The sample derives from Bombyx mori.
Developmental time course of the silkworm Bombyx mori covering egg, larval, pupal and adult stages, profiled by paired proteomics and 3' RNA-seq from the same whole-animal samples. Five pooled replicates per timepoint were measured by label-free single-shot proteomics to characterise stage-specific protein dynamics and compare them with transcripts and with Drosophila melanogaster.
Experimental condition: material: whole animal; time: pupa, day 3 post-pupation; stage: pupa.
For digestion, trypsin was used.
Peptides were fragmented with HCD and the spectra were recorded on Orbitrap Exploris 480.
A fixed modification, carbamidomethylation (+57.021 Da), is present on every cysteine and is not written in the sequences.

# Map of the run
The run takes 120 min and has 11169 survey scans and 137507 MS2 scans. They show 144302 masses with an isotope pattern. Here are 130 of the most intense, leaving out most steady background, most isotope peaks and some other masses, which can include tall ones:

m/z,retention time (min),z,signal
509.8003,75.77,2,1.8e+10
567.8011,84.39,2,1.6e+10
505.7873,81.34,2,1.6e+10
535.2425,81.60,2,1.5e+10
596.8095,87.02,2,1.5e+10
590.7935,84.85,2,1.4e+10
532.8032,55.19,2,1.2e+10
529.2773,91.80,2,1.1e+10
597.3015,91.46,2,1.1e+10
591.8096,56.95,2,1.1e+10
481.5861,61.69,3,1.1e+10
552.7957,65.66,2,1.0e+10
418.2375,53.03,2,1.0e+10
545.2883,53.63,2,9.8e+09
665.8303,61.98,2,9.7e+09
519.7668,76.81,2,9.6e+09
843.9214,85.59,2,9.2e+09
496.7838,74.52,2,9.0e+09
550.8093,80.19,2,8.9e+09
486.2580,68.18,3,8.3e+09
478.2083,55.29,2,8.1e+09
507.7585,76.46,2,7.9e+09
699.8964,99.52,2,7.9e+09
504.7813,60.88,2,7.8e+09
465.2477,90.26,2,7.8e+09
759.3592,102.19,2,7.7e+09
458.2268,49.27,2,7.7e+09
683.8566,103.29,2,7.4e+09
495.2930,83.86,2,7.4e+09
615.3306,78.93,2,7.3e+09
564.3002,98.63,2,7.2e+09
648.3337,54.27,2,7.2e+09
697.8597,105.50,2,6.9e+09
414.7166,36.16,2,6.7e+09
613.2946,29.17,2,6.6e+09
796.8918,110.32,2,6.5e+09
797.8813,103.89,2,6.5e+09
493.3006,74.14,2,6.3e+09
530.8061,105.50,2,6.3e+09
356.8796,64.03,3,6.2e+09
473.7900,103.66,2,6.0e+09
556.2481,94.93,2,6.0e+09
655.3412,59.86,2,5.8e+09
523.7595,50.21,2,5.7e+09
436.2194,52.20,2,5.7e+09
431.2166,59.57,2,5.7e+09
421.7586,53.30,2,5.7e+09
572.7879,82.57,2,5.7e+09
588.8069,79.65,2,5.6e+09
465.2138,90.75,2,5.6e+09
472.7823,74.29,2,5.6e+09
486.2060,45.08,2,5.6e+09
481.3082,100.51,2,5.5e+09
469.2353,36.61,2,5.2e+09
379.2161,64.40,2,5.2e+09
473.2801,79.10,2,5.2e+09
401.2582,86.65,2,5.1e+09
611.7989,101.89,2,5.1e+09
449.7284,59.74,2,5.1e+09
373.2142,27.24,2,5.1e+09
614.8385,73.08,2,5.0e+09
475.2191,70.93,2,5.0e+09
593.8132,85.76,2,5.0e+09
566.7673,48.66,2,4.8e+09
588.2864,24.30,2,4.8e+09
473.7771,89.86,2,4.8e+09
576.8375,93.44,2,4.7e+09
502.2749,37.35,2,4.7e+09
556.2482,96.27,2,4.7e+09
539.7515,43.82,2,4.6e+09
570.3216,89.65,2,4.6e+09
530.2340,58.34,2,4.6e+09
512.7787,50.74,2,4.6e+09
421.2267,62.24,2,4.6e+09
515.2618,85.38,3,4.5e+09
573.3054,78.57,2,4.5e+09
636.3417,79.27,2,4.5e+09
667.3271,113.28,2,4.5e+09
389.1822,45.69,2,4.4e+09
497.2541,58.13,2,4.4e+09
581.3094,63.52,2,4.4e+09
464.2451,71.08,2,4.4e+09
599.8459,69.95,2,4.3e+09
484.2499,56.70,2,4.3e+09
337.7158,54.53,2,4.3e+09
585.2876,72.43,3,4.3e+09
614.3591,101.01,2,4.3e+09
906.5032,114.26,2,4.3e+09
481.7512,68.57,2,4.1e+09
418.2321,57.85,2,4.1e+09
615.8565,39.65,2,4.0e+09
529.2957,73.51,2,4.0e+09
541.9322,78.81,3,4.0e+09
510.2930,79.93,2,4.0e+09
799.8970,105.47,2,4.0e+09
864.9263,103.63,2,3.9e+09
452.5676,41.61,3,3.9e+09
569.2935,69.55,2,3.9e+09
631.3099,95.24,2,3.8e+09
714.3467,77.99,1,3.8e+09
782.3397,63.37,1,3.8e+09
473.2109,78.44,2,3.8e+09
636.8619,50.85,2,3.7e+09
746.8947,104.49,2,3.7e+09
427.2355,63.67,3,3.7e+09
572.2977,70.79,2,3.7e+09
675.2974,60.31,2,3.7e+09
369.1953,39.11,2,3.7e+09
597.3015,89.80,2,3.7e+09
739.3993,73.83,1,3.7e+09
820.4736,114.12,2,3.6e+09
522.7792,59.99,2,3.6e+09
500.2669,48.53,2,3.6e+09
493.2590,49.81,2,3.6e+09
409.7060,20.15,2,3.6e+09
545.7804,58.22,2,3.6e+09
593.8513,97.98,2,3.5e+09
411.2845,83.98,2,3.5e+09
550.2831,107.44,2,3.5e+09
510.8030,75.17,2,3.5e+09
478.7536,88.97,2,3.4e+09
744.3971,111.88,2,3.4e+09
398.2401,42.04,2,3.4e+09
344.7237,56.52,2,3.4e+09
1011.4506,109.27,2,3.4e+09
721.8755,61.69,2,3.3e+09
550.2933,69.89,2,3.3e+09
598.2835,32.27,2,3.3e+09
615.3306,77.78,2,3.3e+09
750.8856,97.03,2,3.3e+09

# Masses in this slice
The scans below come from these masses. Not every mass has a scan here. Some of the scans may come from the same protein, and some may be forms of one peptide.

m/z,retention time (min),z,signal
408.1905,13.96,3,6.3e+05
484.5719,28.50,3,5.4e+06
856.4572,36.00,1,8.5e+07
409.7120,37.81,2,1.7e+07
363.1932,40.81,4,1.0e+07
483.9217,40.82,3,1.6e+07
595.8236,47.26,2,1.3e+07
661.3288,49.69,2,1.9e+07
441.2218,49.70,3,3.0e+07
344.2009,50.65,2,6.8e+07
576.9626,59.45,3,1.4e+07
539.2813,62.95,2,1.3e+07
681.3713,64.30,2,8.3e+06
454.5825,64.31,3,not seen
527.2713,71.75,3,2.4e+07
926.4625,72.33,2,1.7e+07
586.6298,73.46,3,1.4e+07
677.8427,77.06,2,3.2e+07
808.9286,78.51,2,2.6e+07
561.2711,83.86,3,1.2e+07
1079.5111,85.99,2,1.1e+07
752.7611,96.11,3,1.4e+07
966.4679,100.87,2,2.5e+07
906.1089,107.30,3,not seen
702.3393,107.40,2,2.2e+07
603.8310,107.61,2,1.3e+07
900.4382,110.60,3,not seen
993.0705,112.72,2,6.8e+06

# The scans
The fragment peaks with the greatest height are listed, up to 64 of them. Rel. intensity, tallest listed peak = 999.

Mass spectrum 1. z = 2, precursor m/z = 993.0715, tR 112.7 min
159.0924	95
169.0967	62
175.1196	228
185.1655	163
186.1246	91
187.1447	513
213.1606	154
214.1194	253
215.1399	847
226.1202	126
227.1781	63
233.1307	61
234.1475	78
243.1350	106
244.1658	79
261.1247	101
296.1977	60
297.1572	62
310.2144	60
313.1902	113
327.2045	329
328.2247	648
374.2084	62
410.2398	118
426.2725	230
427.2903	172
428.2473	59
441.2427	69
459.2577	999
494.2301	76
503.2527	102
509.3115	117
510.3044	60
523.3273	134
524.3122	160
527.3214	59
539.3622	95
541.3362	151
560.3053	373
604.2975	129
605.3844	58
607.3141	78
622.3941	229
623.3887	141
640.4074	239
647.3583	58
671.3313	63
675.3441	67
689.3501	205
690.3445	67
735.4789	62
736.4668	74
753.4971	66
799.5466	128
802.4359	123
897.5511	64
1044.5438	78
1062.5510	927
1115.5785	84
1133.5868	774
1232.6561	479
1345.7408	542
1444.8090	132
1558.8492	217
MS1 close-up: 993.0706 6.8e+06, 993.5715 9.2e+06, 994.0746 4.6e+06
Ions assigned: 234.1475 -> y2; 459.2577 -> y4; 560.3053 -> y5; 689.3501 -> y6; 802.4359 -> y7; 1062.5510 -> y9; 1133.5868 -> y10; 1232.6561 -> y11; 1345.7408 -> y12; 1444.8090 -> y13; 1558.8492 -> y14; 215.1399 -> b2; 328.2247 -> b3; 427.2903 -> b4; 541.3362 -> b5; 640.4074 -> b6; 441.2427 -> y4-H2O; 1044.5438 -> y9-H2O; 1115.5785 -> y10-H2O; 310.2144 -> b3-H2O; 523.3273 -> b5-H2O; 524.3122 -> b5-NH3; 622.3941 -> b6-H2O; 735.4789 -> b7-H2O; 736.4668 -> b7-NH3; 187.1447 -> a2; 169.0967 -> int AP; 185.1655 -> int LV-CO; 186.1246 -> int VN-CO; 213.1606 -> int LV; 214.1194 -> int VN; 226.1202 -> int PQ; 227.1781 -> int IL; 233.1307 -> int PY-CO; 243.1350 -> int IE; 261.1247 -> int PY; 313.1902 -> int VNV; 327.2045 -> int LVN; 374.2084 -> int PYI; 426.2725 -> int LVNV; 503.2527 -> int PYIE; 604.2975 -> int PYIET
What it could be: {"TILVNVLVAPYIETPQSK": 0.99}
Protein: Ig-like domain-containing protein (A0A8R2M1R1)

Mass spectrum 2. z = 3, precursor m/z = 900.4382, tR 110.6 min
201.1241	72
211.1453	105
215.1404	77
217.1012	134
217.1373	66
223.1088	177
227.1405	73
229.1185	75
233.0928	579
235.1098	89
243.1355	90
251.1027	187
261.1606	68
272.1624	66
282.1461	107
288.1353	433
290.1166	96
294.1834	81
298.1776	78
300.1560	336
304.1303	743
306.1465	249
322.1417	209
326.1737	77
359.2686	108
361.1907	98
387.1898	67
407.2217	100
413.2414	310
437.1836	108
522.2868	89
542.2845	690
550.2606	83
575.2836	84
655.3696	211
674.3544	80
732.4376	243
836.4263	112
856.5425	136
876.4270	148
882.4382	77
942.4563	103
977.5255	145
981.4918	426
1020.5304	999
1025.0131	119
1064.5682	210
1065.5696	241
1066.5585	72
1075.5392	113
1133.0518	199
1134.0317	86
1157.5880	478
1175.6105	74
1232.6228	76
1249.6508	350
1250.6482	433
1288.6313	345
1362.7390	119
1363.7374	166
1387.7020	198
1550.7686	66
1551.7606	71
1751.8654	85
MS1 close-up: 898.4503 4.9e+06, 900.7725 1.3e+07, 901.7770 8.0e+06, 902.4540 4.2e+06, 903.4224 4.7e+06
Ions assigned: 1020.5304 -> y8; 1157.5880 -> y9; 1288.6313 -> y10; 1387.7020 -> y11; 1550.7686 -> y12; 1751.8654 -> y14; 876.4270 -> y14++; 981.4918 -> y16++; 1025.0131 -> y17++; 1075.5392 -> y18++; 1133.0518 -> y19++; 251.1027 -> b2; 322.1417 -> b3; 550.2606 -> b5; 233.0928 -> b2-H2O; 304.1303 -> b3-H2O; 223.1088 -> a2; 201.1241 -> int LS; 211.1453 -> int PL; 215.1404 -> int IT; 229.1185 -> int ID; 261.1606 -> int FI; 272.1624 -> int SAI; 298.1776 -> int SPL; 300.1560 -> int AID; 387.1898 -> int SAID; 575.2836 -> int PLSNY; 674.3544 -> int PLSNYV; 1551.7606 -> y12 13C
What it could be: {"YSAIDTSPLSNYVMHPSWNFITR": 0.99}
Protein: Uncharacterized protein (A0A8R2AN47)

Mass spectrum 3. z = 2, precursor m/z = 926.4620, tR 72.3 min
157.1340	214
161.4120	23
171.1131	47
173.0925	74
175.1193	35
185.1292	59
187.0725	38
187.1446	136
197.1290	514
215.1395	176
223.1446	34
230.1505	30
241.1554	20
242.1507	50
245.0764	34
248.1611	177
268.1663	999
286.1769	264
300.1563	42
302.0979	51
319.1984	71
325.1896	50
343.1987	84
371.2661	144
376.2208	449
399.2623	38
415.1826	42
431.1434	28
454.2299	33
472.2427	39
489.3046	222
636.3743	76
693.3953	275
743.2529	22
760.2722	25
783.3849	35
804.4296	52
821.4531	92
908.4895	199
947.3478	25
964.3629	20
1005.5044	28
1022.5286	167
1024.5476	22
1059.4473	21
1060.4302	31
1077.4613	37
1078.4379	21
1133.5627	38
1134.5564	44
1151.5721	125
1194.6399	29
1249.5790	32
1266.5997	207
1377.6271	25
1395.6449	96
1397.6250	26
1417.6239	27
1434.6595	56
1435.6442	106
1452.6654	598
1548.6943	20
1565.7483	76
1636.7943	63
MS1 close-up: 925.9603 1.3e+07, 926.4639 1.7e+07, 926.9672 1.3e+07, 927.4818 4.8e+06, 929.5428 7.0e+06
Ions assigned: 248.1611 -> y2; 319.1984 -> y3; 376.2208 -> y4; 489.3046 -> y5; 636.3743 -> y6; 693.3953 -> y7; 821.4531 -> y8; 908.4895 -> y9; 1022.5286 -> y10; 1151.5721 -> y11; 1266.5997 -> y12; 1395.6449 -> y13; 1452.6654 -> y14; 1565.7483 -> y15; 783.3849 -> y15++; 1636.7943 -> y16; 215.1395 -> b2; 286.1769 -> b3; 399.2623 -> b4; 230.1505 -> y2-H2O; 804.4296 -> y8-NH3; 1005.5044 -> y10-NH3; 1133.5627 -> y11-H2O; 1134.5564 -> y11-NH3; 1249.5790 -> y12-NH3; 1377.6271 -> y13-H2O; 1434.6595 -> y14-H2O; 1435.6442 -> y14-NH3; 197.1290 -> b2-H2O; 268.1663 -> b3-H2O; 187.1446 -> a2; 371.2661 -> a4; 157.1340 -> int AI-CO; 171.1131 -> int IG; 173.0925 -> int TA; 185.1292 -> int AI; 187.0725 -> int GE; 242.1507 -> int AIG; 245.0764 -> int ED; 300.1563 -> int IGE; 302.0979 -> int GED; 343.1987 -> int TAIG; 415.1826 -> int IGED; 431.1434 -> int GEDE
What it could be: {"ITAIGEDENSQGFIGATK isolated at M+1": 0.99}
Protein: Ig-like domain-containing protein (A0A8R2M1R1)

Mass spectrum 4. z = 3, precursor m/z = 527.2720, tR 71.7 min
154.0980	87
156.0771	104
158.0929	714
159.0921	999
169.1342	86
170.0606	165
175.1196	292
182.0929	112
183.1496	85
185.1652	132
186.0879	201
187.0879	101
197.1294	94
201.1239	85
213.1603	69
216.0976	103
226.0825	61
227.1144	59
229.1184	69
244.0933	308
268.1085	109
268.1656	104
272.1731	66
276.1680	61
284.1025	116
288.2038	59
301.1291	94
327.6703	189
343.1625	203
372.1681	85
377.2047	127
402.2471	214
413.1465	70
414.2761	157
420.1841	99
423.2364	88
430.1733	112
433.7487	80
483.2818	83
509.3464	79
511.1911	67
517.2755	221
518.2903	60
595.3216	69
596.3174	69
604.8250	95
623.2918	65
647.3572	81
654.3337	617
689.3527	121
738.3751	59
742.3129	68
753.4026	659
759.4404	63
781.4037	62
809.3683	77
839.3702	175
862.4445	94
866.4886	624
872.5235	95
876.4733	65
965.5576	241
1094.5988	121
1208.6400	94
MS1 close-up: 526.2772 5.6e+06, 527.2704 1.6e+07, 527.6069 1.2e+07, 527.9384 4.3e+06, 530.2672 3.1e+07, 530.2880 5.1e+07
Ions assigned: 175.1196 -> y1; 288.2038 -> y2; 402.2471 -> y3; 517.2755 -> y4; 654.3337 -> y5; 327.6703 -> y5++; 753.4026 -> y6; 377.2047 -> y6++; 866.4886 -> y7; 433.7487 -> y7++; 965.5576 -> y8; 483.2818 -> y8++; 1094.5988 -> y9; 1208.6400 -> y10; 604.8250 -> y10++; 186.0879 -> b2; 372.1681 -> b3; 596.3174 -> y10-NH3++; 689.3527 -> y11-NH3++; 158.0929 -> a2; 185.1652 -> int VI-CO; 201.1239 -> int EV-CO; 213.1603 -> int VI; 216.0976 -> int NE-CO; 226.0825 -> int NE-H2O; 229.1184 -> int EV; 244.0933 -> int NE; 301.1291 -> int WN; 343.1625 -> int NEV; 430.1733 -> int WNE; 159.0921 -> imm W
What it could be: {"NAWNEVIVHDNIR": 0.99}
Protein: Ig-like domain-containing protein (A0A8R2M1R1)

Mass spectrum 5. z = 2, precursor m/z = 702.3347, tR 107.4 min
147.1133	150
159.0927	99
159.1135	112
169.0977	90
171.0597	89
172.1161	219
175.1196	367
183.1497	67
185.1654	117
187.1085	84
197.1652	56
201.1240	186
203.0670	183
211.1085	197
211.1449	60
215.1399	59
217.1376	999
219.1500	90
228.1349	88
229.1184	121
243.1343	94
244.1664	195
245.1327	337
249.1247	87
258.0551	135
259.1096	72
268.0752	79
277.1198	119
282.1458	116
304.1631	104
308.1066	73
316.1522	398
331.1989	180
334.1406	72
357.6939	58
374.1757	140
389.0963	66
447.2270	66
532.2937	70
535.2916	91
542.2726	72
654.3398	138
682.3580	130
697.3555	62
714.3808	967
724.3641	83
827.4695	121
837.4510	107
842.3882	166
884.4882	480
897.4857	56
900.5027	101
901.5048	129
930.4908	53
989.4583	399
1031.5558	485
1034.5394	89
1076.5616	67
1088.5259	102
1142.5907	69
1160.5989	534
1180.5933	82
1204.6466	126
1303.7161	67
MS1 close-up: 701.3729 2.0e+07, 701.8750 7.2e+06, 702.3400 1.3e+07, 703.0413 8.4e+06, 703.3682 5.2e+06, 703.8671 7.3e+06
Ions assigned: 147.1133 -> y1; 244.1664 -> y2; 331.1989 -> y3; 535.2916 -> y5; 682.3580 -> y6; 842.3882 -> y7; 989.4583 -> y8; 1088.5259 -> y9; 203.0670 -> b2; 316.1522 -> b3
What it could be: {"SDLVFCFGFSPK": 0.99}
Protein: Ig-like domain-containing protein (A0A8R2M1R1)
Further peaks fit a co-eluting peptide: MIEFGLPALEER (2+, m/z 702.87): 175.1196 -> y1; 245.1327 -> b2; 304.1631 -> y2; 374.1757 -> b3; 714.3808 -> y6; 827.4695 -> y7; 884.4882 -> y8; 1031.5558 -> y9; 1160.5989 -> y10

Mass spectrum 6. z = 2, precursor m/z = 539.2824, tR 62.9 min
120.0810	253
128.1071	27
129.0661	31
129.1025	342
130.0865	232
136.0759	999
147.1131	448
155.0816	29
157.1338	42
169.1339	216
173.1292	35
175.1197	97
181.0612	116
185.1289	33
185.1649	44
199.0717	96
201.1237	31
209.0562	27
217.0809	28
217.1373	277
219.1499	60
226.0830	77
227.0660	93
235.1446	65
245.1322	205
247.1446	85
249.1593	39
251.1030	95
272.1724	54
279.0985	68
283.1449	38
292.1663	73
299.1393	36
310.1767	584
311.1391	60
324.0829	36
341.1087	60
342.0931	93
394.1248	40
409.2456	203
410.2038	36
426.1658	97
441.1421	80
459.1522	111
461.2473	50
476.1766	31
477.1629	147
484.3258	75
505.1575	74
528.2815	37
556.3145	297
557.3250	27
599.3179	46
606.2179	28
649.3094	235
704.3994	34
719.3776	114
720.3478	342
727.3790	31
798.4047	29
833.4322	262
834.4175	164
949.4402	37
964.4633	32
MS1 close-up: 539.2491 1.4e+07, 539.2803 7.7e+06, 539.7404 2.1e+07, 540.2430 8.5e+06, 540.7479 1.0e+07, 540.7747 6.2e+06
Ions assigned: 175.1197 -> y1; 461.2473 -> y4; 649.3094 -> y6; 720.3478 -> y7; 833.4322 -> y8; 964.4633 -> y9; 245.1322 -> b2; 217.1373 -> a2
What it could be: {"LMIAGMASQR": 0.99}
Protein: Uncharacterized protein (A0A8R2AN47)

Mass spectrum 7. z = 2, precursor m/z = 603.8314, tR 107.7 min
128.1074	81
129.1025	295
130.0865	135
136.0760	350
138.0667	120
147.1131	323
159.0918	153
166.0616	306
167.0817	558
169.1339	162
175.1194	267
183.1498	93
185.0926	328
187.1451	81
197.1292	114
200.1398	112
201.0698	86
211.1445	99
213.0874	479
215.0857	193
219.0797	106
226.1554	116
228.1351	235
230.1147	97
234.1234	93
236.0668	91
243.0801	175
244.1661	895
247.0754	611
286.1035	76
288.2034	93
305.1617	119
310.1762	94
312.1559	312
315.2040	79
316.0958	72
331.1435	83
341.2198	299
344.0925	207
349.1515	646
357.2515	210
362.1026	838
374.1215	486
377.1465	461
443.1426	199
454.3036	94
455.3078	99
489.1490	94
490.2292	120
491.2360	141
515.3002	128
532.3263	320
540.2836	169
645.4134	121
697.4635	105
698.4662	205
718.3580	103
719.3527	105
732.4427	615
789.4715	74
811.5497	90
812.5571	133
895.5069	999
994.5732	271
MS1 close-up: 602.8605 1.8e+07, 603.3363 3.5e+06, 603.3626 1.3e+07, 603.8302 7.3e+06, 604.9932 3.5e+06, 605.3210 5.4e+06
Ions assigned: 175.1194 -> y1; 532.3263 -> y4; 645.4134 -> y5; 732.4427 -> y6; 895.5069 -> y7; 994.5732 -> y8; 213.0874 -> b2; 312.1559 -> b3; 305.1617 -> y2-NH3; 515.3002 -> y4-NH3; 185.0926 -> a2; 136.0760 -> imm Y
What it could be: {"DPVYSLPIFR": 0.99}
Protein: Uncharacterized protein (A0A8R2AN47)

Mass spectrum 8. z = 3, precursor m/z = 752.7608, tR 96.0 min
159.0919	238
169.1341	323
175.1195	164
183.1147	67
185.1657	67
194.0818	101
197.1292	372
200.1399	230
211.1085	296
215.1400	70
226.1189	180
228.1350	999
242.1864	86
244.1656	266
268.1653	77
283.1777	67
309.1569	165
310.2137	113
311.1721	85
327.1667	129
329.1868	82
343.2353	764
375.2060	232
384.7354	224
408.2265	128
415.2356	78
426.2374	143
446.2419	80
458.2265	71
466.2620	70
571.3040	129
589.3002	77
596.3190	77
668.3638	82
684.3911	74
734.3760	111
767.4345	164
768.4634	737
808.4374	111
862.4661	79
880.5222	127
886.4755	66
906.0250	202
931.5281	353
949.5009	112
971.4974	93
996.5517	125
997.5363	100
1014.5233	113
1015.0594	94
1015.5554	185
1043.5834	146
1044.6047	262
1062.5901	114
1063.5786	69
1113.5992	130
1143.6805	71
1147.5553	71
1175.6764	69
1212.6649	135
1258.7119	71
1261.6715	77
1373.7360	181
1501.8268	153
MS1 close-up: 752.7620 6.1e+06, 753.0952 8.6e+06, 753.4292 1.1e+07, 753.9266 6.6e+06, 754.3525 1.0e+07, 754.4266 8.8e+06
Ions assigned: 343.2353 -> y3; 768.4634 -> y7; 384.7354 -> y7++; 931.5281 -> y8; 466.2620 -> y8++; 1044.6047 -> y9; 1143.6805 -> y10; 1258.7119 -> y11; 1373.7360 -> y12; 1501.8268 -> y13; 906.0250 -> y16++; 228.1350 -> b2; 375.2060 -> b3; 446.2419 -> b4; 1113.5992 -> b10; 1212.6649 -> b11; 211.1085 -> b2-NH3; 997.5363 -> b18-NH3++; 200.1399 -> a2; 169.1341 -> int PV-CO; 197.1292 -> int PV; 226.1189 -> int PQ; 242.1864 -> int IK; 268.1653 -> int APV; 309.1569 -> int PQT-H2O; 310.2137 -> int PVI; 327.1667 -> int PQT; 415.2356 -> int FAPV; 426.2374 -> int PQTV; 458.2265 -> int KDDV; 668.3638 -> int PVIKDD
What it could be: {"VQFAPVIKDDVIYPQTVPVK": 0.99}
Protein: Ig-like domain-containing protein (A0A8R2M1R1)

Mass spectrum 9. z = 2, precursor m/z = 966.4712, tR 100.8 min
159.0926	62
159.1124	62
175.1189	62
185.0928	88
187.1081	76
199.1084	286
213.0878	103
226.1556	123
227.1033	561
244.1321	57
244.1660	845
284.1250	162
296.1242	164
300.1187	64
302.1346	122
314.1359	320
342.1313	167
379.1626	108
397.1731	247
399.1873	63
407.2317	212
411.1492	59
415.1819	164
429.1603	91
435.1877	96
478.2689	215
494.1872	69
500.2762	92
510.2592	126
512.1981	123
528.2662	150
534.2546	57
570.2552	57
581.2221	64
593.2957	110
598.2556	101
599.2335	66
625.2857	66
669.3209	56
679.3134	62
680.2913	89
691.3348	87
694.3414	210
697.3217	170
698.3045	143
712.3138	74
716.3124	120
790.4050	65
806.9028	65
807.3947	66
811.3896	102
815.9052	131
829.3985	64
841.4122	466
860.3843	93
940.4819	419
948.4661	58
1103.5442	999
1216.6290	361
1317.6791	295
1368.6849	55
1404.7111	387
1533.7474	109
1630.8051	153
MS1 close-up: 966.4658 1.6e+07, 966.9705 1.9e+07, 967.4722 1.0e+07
Ions assigned: 244.1660 -> y2; 407.2317 -> y3; 478.2689 -> y4; 593.2957 -> y5; 694.3414 -> y6; 841.4122 -> y7; 940.4819 -> y8; 1103.5442 -> y9; 1216.6290 -> y10; 1317.6791 -> y11; 1404.7111 -> y12; 1533.7474 -> y13; 1630.8051 -> y14; 815.9052 -> y14++; 187.1081 -> b2; 302.1346 -> b3; 399.1873 -> b4; 716.3124 -> b7; 829.3985 -> b8; 226.1556 -> y2-H2O; 806.9028 -> y14-H2O++; 807.3947 -> y14-NH3++; 284.1250 -> b3-H2O; 698.3045 -> b7-H2O; 811.3896 -> b8-H2O; 159.1124 -> a2; 185.0928 -> int DP-CO; 199.1084 -> int PE-CO; 213.0878 -> int DP; 227.1033 -> int PE; 296.1242 -> int PES-H2O; 300.1187 -> int SDP; 314.1359 -> int PES; 342.1313 -> int DPE; 415.1819 -> int PEST; 429.1603 -> int SDPE; 435.1877 -> int FTDA; 528.2662 -> int PESTI; 691.3348 -> int PESTIY
What it could be: {"VSDPESTIYVFTDAYPK": 0.99}
Protein: Ig-like domain-containing protein (A0A8R2M1R1)

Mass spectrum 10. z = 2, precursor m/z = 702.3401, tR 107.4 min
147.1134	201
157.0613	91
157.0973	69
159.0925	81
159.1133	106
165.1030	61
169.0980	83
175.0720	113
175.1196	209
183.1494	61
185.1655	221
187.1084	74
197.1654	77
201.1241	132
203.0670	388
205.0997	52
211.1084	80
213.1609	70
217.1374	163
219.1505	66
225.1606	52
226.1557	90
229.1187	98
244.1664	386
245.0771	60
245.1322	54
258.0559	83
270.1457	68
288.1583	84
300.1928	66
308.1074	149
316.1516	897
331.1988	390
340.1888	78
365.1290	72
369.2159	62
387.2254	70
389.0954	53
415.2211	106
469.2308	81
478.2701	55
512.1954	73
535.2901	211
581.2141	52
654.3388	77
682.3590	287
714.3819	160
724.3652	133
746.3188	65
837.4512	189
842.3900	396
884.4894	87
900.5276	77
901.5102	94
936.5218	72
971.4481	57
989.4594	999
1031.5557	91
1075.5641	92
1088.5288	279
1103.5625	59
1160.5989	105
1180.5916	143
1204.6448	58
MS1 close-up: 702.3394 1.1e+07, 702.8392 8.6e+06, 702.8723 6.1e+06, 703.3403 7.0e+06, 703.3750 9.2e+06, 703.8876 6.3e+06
The same precursor as scan 5 and at about the same time. The peaks in common include that scan's y1, y2, y3, y5, y6, y7, y8 and y9.
Ions assigned: 147.1134 -> y1; 244.1664 -> y2; 331.1988 -> y3; 478.2701 -> y4; 535.2901 -> y5; 682.3590 -> y6; 842.3900 -> y7; 989.4594 -> y8; 1088.5288 -> y9; 203.0670 -> b2; 316.1516 -> b3; 415.2211 -> b4; 226.1557 -> y2-H2O; 971.4481 -> y8-H2O; 175.0720 -> a2; 288.1583 -> a3; 387.2254 -> a4; 185.1655 -> int LV-CO; 201.1241 -> int DL-CO; 205.0997 -> int FG; 213.1609 -> int LV; 229.1187 -> int DL; 308.1074 -> int FC; 365.1290 -> int CFG; 512.1954 -> int FCFG
What it could be: {"SDLVFCFGFSPK": 0.99}
Protein: Ig-like domain-containing protein (A0A8R2M1R1)
Further peaks fit a co-eluting peptide: MIEFGLPALEER (2+, m/z 702.87): 175.1196 -> y1; 245.1322 -> b2; 714.3819 -> y6; 884.4894 -> y8; 1031.5557 -> y9; 1160.5989 -> y10

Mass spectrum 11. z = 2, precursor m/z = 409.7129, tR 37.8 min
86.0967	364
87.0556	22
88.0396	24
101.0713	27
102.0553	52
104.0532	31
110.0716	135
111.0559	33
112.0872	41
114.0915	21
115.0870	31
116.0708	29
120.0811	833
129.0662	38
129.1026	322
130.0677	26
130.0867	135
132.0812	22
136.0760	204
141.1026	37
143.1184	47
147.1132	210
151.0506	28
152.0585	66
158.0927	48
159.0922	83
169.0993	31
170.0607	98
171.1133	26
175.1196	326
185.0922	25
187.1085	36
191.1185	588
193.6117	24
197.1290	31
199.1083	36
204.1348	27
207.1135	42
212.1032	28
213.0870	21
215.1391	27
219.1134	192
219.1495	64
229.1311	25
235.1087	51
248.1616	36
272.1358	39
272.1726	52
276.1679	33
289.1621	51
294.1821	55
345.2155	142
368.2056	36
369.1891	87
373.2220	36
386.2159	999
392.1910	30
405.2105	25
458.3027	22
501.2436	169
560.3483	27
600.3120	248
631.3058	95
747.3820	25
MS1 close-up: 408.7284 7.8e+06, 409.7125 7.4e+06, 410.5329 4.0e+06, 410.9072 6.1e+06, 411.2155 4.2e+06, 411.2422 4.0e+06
Ions assigned: 175.1196 -> y1; 289.1621 -> y2; 386.2159 -> y3; 501.2436 -> y4; 600.3120 -> y5; 747.3820 -> y6; 219.1134 -> b2; 158.0927 -> y1-NH3; 272.1358 -> y2-NH3; 368.2056 -> y3-H2O; 369.1891 -> y3-NH3; 191.1185 -> a2; 185.0922 -> int DP-CO; 212.1032 -> int PN; 213.0870 -> int DP; 87.0556 -> imm N; 88.0396 -> imm D; 112.0872 -> imm R-NH3; 120.0811 -> imm F
What it could be: {"AFVDPNR": 0.99}
Protein: Ig-like domain-containing protein (A0A8R2M1R1)

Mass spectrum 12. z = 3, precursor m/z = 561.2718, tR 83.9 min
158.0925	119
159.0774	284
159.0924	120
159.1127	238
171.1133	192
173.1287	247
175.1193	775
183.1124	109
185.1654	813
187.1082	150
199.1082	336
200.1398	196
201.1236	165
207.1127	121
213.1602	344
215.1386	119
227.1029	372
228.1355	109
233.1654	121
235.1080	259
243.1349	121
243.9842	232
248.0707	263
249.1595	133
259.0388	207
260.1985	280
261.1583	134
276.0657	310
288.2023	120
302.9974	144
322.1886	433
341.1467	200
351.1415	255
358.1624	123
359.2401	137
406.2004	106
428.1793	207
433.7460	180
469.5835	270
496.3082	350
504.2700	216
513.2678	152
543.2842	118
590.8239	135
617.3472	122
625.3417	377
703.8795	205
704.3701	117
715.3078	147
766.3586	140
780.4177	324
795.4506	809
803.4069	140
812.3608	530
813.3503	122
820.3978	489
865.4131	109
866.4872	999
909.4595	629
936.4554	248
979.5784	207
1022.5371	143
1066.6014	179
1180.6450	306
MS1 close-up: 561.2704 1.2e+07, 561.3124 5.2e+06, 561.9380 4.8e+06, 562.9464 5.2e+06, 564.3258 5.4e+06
Ions assigned: 175.1193 -> y1; 288.2023 -> y2; 359.2401 -> y3; 625.3417 -> y5; 795.4506 -> y7; 866.4872 -> y8; 433.7460 -> y8++; 979.5784 -> y9; 1066.6014 -> y10; 1180.6450 -> y11; 590.8239 -> y11++; 703.8795 -> y13++; 469.5835 -> y13+++; 276.0657 -> b2; 158.0925 -> y1-NH3; 248.0707 -> a2; 322.1886 -> int HAL; 341.1467 -> int PEN; 428.1793 -> int PENS
What it could be: {"DCPENSLAGIEHALR": 0.99}
Protein: Ig-like domain-containing protein (A0A8R2M1R1)

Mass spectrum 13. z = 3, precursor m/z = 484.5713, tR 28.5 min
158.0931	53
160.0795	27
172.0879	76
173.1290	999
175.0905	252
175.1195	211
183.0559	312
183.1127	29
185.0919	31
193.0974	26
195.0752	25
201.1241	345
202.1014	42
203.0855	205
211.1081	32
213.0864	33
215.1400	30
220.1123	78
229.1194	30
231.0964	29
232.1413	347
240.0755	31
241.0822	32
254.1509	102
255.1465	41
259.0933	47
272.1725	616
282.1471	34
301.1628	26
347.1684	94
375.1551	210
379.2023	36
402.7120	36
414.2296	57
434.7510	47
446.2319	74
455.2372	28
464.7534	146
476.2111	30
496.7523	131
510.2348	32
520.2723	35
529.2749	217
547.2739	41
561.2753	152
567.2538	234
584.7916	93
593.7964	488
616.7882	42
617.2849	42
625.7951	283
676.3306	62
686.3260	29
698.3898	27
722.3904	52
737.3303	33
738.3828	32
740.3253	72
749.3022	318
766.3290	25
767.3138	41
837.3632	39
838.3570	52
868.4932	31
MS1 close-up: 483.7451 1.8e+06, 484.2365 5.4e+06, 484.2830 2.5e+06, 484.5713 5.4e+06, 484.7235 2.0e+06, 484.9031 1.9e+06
Ions assigned: 175.1195 -> y1; 232.1413 -> y2; 402.7120 -> y7++; 446.2319 -> y8++; 496.7523 -> y9++; 561.2753 -> y10++; 625.7951 -> y11++; 201.1241 -> b2; 158.0931 -> y1-NH3; 414.2296 -> y8-CH4SO++; 464.7534 -> y9-CH4SO++; 529.2749 -> y10-CH4SO++; 593.7964 -> y11-CH4SO++; 616.7882 -> y11-H2O++; 617.2849 -> y11-NH3++; 183.1127 -> b2-H2O; 173.1290 -> a2
What it could be: {"SLEETSTRPM[+15.9949]AGR isolated at M+1": 0.95}
Protein: Ig-like domain-containing protein (A0A8R2M1R1)

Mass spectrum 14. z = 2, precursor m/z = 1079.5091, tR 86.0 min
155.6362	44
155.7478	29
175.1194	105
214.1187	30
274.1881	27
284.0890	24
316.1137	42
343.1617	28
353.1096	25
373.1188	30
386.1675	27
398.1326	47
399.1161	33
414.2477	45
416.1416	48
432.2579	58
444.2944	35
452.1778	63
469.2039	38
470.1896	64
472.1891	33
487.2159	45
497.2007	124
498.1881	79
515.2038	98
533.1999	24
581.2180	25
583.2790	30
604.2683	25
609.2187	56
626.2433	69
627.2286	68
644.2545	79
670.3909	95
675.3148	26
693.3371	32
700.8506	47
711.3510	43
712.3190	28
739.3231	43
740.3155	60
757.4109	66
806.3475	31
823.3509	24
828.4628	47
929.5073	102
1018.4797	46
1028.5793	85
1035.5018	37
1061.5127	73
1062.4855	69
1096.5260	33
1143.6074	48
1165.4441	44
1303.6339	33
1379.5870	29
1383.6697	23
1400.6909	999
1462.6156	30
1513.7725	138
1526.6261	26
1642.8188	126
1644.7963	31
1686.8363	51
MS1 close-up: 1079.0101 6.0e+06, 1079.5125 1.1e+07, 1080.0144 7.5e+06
Ions assigned: 175.1194 -> y1; 274.1881 -> y2; 444.2944 -> y4; 670.3909 -> y6; 828.4628 -> y8; 929.5073 -> y9; 1028.5793 -> y10; 1143.6074 -> y11; 1303.6339 -> y12; 1400.6909 -> y13; 700.8506 -> y13++; 1513.7725 -> y14; 1642.8188 -> y15; 416.1416 -> b4; 644.2545 -> b6; 1383.6697 -> y13-NH3; 284.0890 -> b3-H2O; 398.1326 -> b4-H2O; 399.1161 -> b4-NH3; 497.2007 -> b5-H2O; 498.1881 -> b5-NH3; 626.2433 -> b6-H2O; 627.2286 -> b6-NH3; 739.3231 -> b7-H2O; 740.3155 -> b7-NH3; 214.1187 -> int NV; 343.1617 -> int NVE; 373.1188 -> int PCD; 386.1675 -> int GDNV; 472.1891 -> int PCDV
What it could be: {"EGDNVELPCDVTASPEAVVR isolated at M+1": 0.99}
Protein: Ig-like domain-containing protein (A0A8R2M1R1)

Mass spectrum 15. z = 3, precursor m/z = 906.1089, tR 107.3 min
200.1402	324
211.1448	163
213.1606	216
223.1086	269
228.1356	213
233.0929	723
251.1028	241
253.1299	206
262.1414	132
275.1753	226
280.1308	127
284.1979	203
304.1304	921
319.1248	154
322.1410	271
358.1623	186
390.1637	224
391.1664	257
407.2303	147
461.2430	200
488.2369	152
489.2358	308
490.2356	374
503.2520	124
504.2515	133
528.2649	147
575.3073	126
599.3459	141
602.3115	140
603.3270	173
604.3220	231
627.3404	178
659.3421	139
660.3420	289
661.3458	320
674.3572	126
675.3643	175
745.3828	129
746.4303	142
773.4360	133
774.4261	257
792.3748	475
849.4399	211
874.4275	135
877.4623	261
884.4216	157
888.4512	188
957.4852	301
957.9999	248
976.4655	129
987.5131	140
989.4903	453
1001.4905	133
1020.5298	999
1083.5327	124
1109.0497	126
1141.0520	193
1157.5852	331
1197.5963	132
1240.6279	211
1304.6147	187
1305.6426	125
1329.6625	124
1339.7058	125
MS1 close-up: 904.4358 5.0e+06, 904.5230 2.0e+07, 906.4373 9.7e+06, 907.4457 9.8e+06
Ions assigned: 1020.5298 -> y8; 1157.5852 -> y9; 1304.6147 -> y10; 884.4216 -> y14++; 989.4903 -> y16++; 1083.5327 -> y18++; 1141.0520 -> y19++; 1197.5963 -> y20++; 251.1028 -> b2; 322.1410 -> b3; 1240.6279 -> y10-CH4SO; 957.4852 -> y16-CH4SO++; 1109.0497 -> y19-CH4SO++; 233.0929 -> b2-H2O; 304.1304 -> b3-H2O; 223.1086 -> a2; 674.3572 -> int PLSNYV; 675.3643 -> int PLSNYV 13C
What it could be: {"YSAIDTSPLSNYVM[+15.9949]HPSWNFITR isolated at M+1": 0.90}
Protein: Uncharacterized protein (A0A8R2AN47)

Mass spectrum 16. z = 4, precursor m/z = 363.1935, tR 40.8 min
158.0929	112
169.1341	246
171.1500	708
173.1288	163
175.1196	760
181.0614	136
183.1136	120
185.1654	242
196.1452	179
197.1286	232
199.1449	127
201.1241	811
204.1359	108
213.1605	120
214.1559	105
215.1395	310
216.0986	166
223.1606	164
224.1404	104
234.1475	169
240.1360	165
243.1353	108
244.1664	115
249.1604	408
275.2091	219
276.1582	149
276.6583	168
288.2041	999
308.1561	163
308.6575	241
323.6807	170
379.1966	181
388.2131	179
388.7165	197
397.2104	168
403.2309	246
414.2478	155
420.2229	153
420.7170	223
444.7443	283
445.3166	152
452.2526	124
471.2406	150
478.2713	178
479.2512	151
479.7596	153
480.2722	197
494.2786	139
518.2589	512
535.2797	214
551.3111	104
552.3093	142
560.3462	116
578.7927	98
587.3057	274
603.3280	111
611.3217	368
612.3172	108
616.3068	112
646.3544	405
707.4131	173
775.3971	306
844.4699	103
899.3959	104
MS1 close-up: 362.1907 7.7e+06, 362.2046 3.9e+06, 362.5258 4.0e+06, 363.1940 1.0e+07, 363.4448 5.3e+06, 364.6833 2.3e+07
Ions assigned: 275.2091 -> y2; 445.3166 -> y4; 223.1606 -> y4++; 560.3462 -> y5; 707.4131 -> y6; 844.4699 -> y7; 479.7596 -> y8++; 587.3057 -> y10++; 471.2406 -> y8-NH3++; 535.2797 -> y9-NH3++; 578.7927 -> y10-NH3++; 249.1604 -> a2
What it could be: {"YLSQNHFDGLKK": 0.99}
Protein: Uncharacterized protein (A0A8R2AN47)

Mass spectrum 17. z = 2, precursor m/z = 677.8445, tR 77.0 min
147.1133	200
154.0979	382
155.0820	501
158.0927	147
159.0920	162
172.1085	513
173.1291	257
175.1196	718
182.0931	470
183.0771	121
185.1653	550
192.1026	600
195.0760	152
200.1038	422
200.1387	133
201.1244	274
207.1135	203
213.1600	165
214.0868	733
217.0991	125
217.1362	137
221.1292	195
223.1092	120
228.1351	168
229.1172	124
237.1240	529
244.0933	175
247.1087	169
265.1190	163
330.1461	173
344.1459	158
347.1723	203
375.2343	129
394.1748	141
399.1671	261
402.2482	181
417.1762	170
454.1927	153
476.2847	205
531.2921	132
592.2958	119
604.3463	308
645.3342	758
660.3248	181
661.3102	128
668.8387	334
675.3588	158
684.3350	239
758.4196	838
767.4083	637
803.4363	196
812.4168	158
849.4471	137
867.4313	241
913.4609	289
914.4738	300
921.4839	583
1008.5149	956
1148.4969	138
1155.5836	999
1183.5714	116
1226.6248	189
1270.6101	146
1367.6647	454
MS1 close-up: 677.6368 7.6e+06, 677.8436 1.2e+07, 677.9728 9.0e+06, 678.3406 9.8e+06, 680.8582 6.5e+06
Ions assigned: 175.1196 -> y1; 402.2482 -> y3; 531.2921 -> y4; 645.3342 -> y5; 758.4196 -> y6; 921.4839 -> y7; 1008.5149 -> y8; 1155.5836 -> y9; 1226.6248 -> y10; 200.1038 -> b2; 347.1723 -> b3; 158.0927 -> y1-NH3; 182.0931 -> b2-H2O; 183.0771 -> b2-NH3; 330.1461 -> b3-NH3; 417.1762 -> b4-NH3; 172.1085 -> a2; 668.8387 -> precursor-H2O++; 200.1387 -> int IN-CO; 228.1351 -> int IN; 244.0933 -> int NE
What it could be: {"QAFSYINELNR": 0.99}
Protein: Ig-like domain-containing protein (A0A8R2M1R1)

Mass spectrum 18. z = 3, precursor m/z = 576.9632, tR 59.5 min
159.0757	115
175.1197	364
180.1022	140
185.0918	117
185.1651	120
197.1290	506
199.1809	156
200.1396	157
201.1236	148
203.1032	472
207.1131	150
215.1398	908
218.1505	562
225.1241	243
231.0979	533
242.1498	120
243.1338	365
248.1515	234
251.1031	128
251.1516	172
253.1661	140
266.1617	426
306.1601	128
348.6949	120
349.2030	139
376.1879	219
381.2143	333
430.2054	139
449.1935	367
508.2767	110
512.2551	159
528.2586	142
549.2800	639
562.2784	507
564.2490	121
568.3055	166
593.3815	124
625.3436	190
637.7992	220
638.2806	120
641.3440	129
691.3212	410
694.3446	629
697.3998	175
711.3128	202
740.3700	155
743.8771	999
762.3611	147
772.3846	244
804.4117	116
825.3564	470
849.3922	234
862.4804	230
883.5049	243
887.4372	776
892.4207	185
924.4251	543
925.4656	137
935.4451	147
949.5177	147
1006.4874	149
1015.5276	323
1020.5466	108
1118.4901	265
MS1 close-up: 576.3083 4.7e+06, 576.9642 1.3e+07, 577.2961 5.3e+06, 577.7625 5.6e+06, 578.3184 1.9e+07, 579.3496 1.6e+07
Ions assigned: 175.1197 -> y1; 449.1935 -> y3; 562.2784 -> y4; 691.3212 -> y5; 762.3611 -> y6; 849.3922 -> y7; 1118.4901 -> y10; 637.7992 -> y11++; 694.3446 -> y12++; 743.8771 -> y13++; 243.1338 -> b2; 225.1241 -> b2-H2O; 593.3815 -> b5-H2O; 862.4804 -> b8-H2O; 949.5177 -> b9-H2O; 1020.5466 -> b10-H2O; 215.1398 -> a2
What it could be: {"EIVLRPGDSAELNCR": 0.99}
Protein: Ig-like domain-containing protein (A0A8R2M1R1)
Further peaks fit a co-eluting peptide: TEVNFEEMR (2+, m/z 577.76): 231.0979 -> b2; 306.1601 -> y2; 564.2490 -> y4; 711.3128 -> y5; 825.3564 -> y6; 924.4251 -> y7

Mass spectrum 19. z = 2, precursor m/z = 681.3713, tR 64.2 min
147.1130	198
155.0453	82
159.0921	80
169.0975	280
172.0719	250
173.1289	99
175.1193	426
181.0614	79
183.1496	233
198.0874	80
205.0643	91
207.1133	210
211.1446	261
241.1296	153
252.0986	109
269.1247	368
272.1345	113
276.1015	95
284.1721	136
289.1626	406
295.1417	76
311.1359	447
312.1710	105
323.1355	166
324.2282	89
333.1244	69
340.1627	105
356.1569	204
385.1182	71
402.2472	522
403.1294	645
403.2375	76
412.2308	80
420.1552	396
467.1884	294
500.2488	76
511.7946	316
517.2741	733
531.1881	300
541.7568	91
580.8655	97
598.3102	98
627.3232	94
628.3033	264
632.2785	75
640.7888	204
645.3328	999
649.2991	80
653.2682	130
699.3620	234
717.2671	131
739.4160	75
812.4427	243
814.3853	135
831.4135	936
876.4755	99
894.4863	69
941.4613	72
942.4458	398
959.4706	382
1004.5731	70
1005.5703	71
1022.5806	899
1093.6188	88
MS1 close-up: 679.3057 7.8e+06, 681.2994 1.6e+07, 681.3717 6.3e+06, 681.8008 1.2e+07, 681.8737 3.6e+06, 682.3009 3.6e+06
Ions assigned: 147.1130 -> y1; 284.1721 -> y2; 412.2308 -> y3; 598.3102 -> y4; 699.3620 -> y5; 812.4427 -> y6; 1022.5806 -> y8; 511.7946 -> y8++; 1093.6188 -> y9; 172.0719 -> b2; 269.1247 -> b3; 340.1627 -> b4; 1004.5731 -> y8-H2O; 155.0453 -> b2-NH3; 252.0986 -> b3-NH3; 323.1355 -> b4-NH3; 241.1296 -> a3; 324.2282 -> int PLI; 739.4160 -> int PLITWQ; 159.0921 -> imm W; 1005.5703 -> y8-H2O 13C
What it could be: {"GNPAPLITWQHK": 0.99}
Protein: Ig-like domain-containing protein (A0A8R2M1R1)

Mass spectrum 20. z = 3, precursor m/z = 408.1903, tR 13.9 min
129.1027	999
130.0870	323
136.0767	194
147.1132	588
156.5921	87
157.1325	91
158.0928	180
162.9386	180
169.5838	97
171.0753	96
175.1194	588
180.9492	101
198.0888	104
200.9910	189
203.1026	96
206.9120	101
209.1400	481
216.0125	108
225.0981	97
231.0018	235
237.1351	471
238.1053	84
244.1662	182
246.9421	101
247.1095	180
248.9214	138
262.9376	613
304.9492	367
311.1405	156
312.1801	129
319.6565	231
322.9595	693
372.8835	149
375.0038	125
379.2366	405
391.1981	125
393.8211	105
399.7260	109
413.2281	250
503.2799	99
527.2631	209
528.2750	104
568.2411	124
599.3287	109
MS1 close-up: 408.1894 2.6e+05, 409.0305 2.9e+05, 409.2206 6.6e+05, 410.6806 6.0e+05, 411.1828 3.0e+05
Ions assigned: 175.1194 -> y1; 312.1801 -> y2; 156.5921 -> y2++; 413.2281 -> y3; 527.2631 -> y4; 237.1351 -> b2; 568.2411 -> b5; 158.0928 -> y1-NH3; 319.6565 -> y5-NH3++; 209.1400 -> a2
What it could be: {"HVTDDQNTHR": 0.85}
Protein: Ig-like domain-containing protein (A0A8R2M1R1)

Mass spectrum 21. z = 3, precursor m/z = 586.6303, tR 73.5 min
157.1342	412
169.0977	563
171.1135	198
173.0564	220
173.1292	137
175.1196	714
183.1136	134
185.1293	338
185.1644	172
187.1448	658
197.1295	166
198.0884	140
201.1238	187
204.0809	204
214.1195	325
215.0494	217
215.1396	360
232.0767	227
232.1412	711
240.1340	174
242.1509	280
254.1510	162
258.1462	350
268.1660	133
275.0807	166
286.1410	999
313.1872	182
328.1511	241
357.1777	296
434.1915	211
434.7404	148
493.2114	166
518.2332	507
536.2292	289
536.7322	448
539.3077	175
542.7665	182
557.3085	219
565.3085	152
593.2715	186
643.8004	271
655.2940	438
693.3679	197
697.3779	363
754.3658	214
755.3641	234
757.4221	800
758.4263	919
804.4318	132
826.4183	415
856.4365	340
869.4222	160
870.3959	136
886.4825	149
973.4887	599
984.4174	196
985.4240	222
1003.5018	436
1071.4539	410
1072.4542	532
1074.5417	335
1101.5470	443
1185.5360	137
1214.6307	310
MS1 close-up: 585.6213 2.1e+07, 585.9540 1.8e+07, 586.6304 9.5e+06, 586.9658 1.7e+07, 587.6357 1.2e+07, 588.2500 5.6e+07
Ions assigned: 175.1196 -> y1; 539.3077 -> y4; 697.3779 -> y6; 826.4183 -> y7; 973.4887 -> y8; 1101.5470 -> y9; 1214.6307 -> y10; 232.0767 -> b2; 542.7665 -> y9-NH3++; 204.0809 -> a2
What it could be: {"ACGGVVLQFESAHNLR": 0.99}
Protein: Ig-like domain-containing protein (A0A8R2M1R1)
Further peaks fit a co-eluting peptide: DGLALTLSNDVHGNDGR (3+, m/z 585.29): 173.0564 -> b2; 232.1412 -> y2; 286.1410 -> b3; 357.1777 -> b4; 518.2332 -> y5; 655.2940 -> y6; 754.3658 -> y7

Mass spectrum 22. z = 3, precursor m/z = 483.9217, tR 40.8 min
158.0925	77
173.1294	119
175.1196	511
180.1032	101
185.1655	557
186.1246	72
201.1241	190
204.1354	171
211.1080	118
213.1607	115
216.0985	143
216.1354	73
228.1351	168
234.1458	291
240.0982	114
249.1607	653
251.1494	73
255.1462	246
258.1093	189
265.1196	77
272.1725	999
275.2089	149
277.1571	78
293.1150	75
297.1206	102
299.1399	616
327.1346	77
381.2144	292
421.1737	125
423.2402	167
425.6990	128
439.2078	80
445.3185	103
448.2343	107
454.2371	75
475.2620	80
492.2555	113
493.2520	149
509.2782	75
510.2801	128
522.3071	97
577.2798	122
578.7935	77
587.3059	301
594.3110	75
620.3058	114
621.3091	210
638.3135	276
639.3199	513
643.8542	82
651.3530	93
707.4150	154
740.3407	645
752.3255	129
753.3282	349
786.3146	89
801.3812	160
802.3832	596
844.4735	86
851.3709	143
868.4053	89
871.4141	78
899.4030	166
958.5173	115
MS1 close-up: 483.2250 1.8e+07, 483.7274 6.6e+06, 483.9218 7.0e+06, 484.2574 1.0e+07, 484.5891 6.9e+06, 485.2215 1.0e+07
The same neutral mass as scan 16, in a different charge state and at about the same time. Shared peaks include that scan's y2, y4, y6, y7 and y10++.
Ions assigned: 275.2089 -> y2; 445.3185 -> y4; 707.4150 -> y6; 844.4735 -> y7; 958.5173 -> y8; 587.3059 -> y10++; 643.8542 -> y11++; 277.1571 -> b2; 492.2555 -> b4; 578.7935 -> y10-NH3++; 249.1607 -> a2
What it could be: {"YLSQNHFDGLKK": 0.90}
Protein: Uncharacterized protein (A0A8R2AN47)

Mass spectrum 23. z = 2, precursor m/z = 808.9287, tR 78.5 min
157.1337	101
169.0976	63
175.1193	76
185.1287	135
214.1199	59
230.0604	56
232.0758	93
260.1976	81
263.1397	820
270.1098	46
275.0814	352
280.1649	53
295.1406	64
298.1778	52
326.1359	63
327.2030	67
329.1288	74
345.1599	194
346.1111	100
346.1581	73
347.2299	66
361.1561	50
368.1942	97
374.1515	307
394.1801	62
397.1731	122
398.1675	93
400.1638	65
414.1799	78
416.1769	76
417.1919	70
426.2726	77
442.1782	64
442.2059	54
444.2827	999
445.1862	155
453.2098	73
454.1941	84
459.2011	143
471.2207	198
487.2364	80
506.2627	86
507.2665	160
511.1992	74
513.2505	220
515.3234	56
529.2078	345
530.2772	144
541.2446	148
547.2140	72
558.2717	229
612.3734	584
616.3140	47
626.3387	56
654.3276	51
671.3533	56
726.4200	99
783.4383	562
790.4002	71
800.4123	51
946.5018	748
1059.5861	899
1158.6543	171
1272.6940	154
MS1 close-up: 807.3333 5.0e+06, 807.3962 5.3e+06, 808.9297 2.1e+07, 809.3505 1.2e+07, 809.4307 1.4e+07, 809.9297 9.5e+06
Ions assigned: 260.1976 -> y2; 347.2299 -> y3; 444.2827 -> y4; 515.3234 -> y5; 612.3734 -> y6; 726.4200 -> y7; 783.4383 -> y8; 946.5018 -> y9; 1059.5861 -> y10; 1158.6543 -> y11; 1272.6940 -> y12; 185.1287 -> b2; 345.1599 -> b3; 459.2011 -> b4; 558.2717 -> b5; 671.3533 -> b6; 426.2726 -> y4-H2O; 442.1782 -> b4-NH3; 541.2446 -> b5-NH3; 654.3276 -> b6-NH3; 157.1337 -> a2; 530.2772 -> a5; 800.4123 -> precursor-NH3++; 169.0976 -> int PA; 214.1199 -> int NV; 232.0758 -> int AC; 275.0814 -> int CN; 280.1649 -> int PSL-H2O; 298.1778 -> int PSL; 327.2030 -> int NVL; 374.1515 -> int CNV; 445.1862 -> int ACNV; 487.2364 -> int CNVL
What it could be: {"LACNVLYGNPAPSLK": 0.99}
Protein: Ig-like domain-containing protein (A0A8R2M1R1)

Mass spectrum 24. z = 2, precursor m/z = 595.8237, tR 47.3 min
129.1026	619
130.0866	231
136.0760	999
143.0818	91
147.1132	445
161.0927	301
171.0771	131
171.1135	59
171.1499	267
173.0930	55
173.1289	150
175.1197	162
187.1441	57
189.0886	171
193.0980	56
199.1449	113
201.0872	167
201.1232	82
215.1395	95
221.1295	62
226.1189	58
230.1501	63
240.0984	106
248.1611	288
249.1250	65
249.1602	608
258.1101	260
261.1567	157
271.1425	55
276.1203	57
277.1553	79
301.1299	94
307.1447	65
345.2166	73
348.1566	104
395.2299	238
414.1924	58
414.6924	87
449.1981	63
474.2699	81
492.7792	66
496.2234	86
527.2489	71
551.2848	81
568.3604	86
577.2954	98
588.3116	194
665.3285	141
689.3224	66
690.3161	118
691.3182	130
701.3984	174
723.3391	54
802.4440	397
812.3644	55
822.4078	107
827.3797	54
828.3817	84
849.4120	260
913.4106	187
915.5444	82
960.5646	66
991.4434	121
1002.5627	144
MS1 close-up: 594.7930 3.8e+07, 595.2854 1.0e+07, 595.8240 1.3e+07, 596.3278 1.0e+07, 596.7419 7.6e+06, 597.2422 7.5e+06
Ions assigned: 147.1132 -> y1; 261.1567 -> y2; 474.2699 -> y4; 588.3116 -> y5; 701.3984 -> y6; 802.4440 -> y7; 1002.5627 -> y9; 189.0886 -> b2; 276.1203 -> b3; 129.1026 -> y1-H2O; 130.0866 -> y1-NH3; 492.7792 -> y9-H2O++; 171.0771 -> b2-H2O; 258.1101 -> b3-H2O; 161.0927 -> a2
What it could be: {"TSSLTLNNVNK": 0.99}
Protein: Ig-like domain-containing protein (A0A8R2M1R1)

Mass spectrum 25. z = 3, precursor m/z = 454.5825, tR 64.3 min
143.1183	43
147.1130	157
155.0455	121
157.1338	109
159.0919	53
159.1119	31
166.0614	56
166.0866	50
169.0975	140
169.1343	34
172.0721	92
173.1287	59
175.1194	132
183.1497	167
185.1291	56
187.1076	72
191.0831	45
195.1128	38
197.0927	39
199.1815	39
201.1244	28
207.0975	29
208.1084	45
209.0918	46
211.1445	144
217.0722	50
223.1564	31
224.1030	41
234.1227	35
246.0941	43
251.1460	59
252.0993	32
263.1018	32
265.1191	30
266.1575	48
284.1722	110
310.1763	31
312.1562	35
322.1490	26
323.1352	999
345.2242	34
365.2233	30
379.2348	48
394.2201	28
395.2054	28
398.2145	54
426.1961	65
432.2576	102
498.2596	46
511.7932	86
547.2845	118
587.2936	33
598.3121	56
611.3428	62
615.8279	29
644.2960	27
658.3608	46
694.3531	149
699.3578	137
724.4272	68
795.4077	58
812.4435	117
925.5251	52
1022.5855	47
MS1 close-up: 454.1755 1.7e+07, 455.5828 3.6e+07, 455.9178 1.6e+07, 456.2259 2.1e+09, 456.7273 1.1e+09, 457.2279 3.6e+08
Same neutral mass as scan 19, at another charge and at about the same time. Recurring here: scan 19's b2, y1, y2, y4, y5, y6, y8 and y8++.
Ions assigned: 147.1130 -> y1; 284.1722 -> y2; 598.3121 -> y4; 699.3578 -> y5; 812.4435 -> y6; 925.5251 -> y7; 1022.5855 -> y8; 511.7932 -> y8++; 172.0721 -> b2; 394.2201 -> y3-H2O; 395.2054 -> y3-NH3; 398.2145 -> y6-NH3++; 155.0455 -> b2-NH3; 252.0993 -> b3-NH3; 322.1490 -> b4-H2O; 323.1352 -> b4-NH3; 169.0975 -> int PA; 183.1497 -> int PL-CO; 211.1445 -> int PL; 379.2348 -> int PAPL; 159.0919 -> imm W
What it could be: {"GNPAPLITWQHK": 0.99}
Protein: Ig-like domain-containing protein (A0A8R2M1R1)

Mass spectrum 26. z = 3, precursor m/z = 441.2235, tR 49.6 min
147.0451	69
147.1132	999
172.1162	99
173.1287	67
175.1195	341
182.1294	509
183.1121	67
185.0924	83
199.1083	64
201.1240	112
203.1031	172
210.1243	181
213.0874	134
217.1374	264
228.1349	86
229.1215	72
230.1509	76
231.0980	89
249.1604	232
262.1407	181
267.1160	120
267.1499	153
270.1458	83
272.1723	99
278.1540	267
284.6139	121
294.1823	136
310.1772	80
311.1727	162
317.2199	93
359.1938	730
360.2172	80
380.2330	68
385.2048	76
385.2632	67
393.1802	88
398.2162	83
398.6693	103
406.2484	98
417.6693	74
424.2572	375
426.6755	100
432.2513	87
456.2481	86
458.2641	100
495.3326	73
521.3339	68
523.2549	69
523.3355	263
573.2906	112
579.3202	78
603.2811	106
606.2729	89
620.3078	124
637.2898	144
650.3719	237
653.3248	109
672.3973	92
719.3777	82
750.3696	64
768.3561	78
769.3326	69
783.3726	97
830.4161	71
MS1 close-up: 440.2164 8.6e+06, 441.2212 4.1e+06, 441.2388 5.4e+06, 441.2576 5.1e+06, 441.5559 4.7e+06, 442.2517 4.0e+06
Against scan 22, the neutral mass is about 128.09 Da lighter. Moved by the same mass, divided by the ion's charge: that scan's y2 to 147.1132 (y1 here), y4 to 317.2199 (y3 here), y6 to 579.3202 (y5 here), y8 to 830.4161 (y7 here), y10++ to 523.2549 (y9++ here).
Ions assigned: 147.1132 -> y1; 317.2199 -> y3; 432.2513 -> y4; 579.3202 -> y5; 830.4161 -> y7; 523.2549 -> y9++; 249.1604 -> a2
What it could be: {"YLSQNHFDGLK": 0.85}
Protein: Uncharacterized protein (A0A8R2AN47)

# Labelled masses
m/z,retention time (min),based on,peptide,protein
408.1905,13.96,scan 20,HVTDDQNTHR,Ig-like domain-containing protein (A0A8R2M1R1)
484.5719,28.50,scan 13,SLEETSTRPM[+15.9949]AGR isolated at M+1,Ig-like domain-containing protein (A0A8R2M1R1)
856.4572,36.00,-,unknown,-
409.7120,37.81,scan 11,AFVDPNR,Ig-like domain-containing protein (A0A8R2M1R1)
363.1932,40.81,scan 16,YLSQNHFDGLKK,Uncharacterized protein (A0A8R2AN47)
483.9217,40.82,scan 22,YLSQNHFDGLKK,Uncharacterized protein (A0A8R2AN47)
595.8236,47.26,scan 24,TSSLTLNNVNK,Ig-like domain-containing protein (A0A8R2M1R1)
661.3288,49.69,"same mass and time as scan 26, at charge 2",YLSQNHFDGLK,Uncharacterized protein (A0A8R2AN47)
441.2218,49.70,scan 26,YLSQNHFDGLK,Uncharacterized protein (A0A8R2AN47)
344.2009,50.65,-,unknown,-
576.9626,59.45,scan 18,EIVLRPGDSAELNCR,Ig-like domain-containing protein (A0A8R2M1R1)
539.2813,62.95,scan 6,LMIAGMASQR,Uncharacterized protein (A0A8R2AN47)
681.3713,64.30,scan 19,GNPAPLITWQHK,Ig-like domain-containing protein (A0A8R2M1R1)
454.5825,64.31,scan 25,GNPAPLITWQHK,Ig-like domain-containing protein (A0A8R2M1R1)
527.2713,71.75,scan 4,NAWNEVIVHDNIR,Ig-like domain-containing protein (A0A8R2M1R1)
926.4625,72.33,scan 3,ITAIGEDENSQGFIGATK isolated at M+1,Ig-like domain-containing protein (A0A8R2M1R1)
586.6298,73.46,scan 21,ACGGVVLQFESAHNLR,Ig-like domain-containing protein (A0A8R2M1R1)
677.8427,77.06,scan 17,QAFSYINELNR,Ig-like domain-containing protein (A0A8R2M1R1)
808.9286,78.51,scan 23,LACNVLYGNPAPSLK,Ig-like domain-containing protein (A0A8R2M1R1)
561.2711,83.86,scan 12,DCPENSLAGIEHALR,Ig-like domain-containing protein (A0A8R2M1R1)
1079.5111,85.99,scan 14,EGDNVELPCDVTASPEAVVR isolated at M+1,Ig-like domain-containing protein (A0A8R2M1R1)
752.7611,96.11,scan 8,VQFAPVIKDDVIYPQTVPVK,Ig-like domain-containing protein (A0A8R2M1R1)
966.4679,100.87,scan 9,VSDPESTIYVFTDAYPK,Ig-like domain-containing protein (A0A8R2M1R1)
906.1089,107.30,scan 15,YSAIDTSPLSNYVM[+15.9949]HPSWNFITR isolated at M+1,Uncharacterized protein (A0A8R2AN47)
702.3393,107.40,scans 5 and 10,SDLVFCFGFSPK,Ig-like domain-containing protein (A0A8R2M1R1)
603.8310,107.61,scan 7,DPVYSLPIFR,Uncharacterized protein (A0A8R2AN47)
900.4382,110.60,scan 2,YSAIDTSPLSNYVMHPSWNFITR,Uncharacterized protein (A0A8R2AN47)
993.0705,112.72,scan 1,TILVNVLVAPYIETPQSK,Ig-like domain-containing protein (A0A8R2M1R1)

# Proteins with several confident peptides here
- Scans 1, 3, 4, 5, 8, 9, 10, 11, 12, 13, 14, 17, 18, 19, 20, 21, 23, 24 and 25: 17 peptides of Ig-like domain-containing protein (A0A8R2M1R1). These scans cover residues 97-128, 175-214, 292-303, 307-319, 363-369, 373-390, 602-616, 620-631, 684-723, 739-748, 773-790, 802-816 and 834-844 of its 870 residues.
- Scans 2, 6, 7, 15, 16, 22 and 26: 5 peptides of Uncharacterized protein (A0A8R2AN47). These scans cover residues 9-20, 23-45, 155-164 and 316-325 of its 393 residues.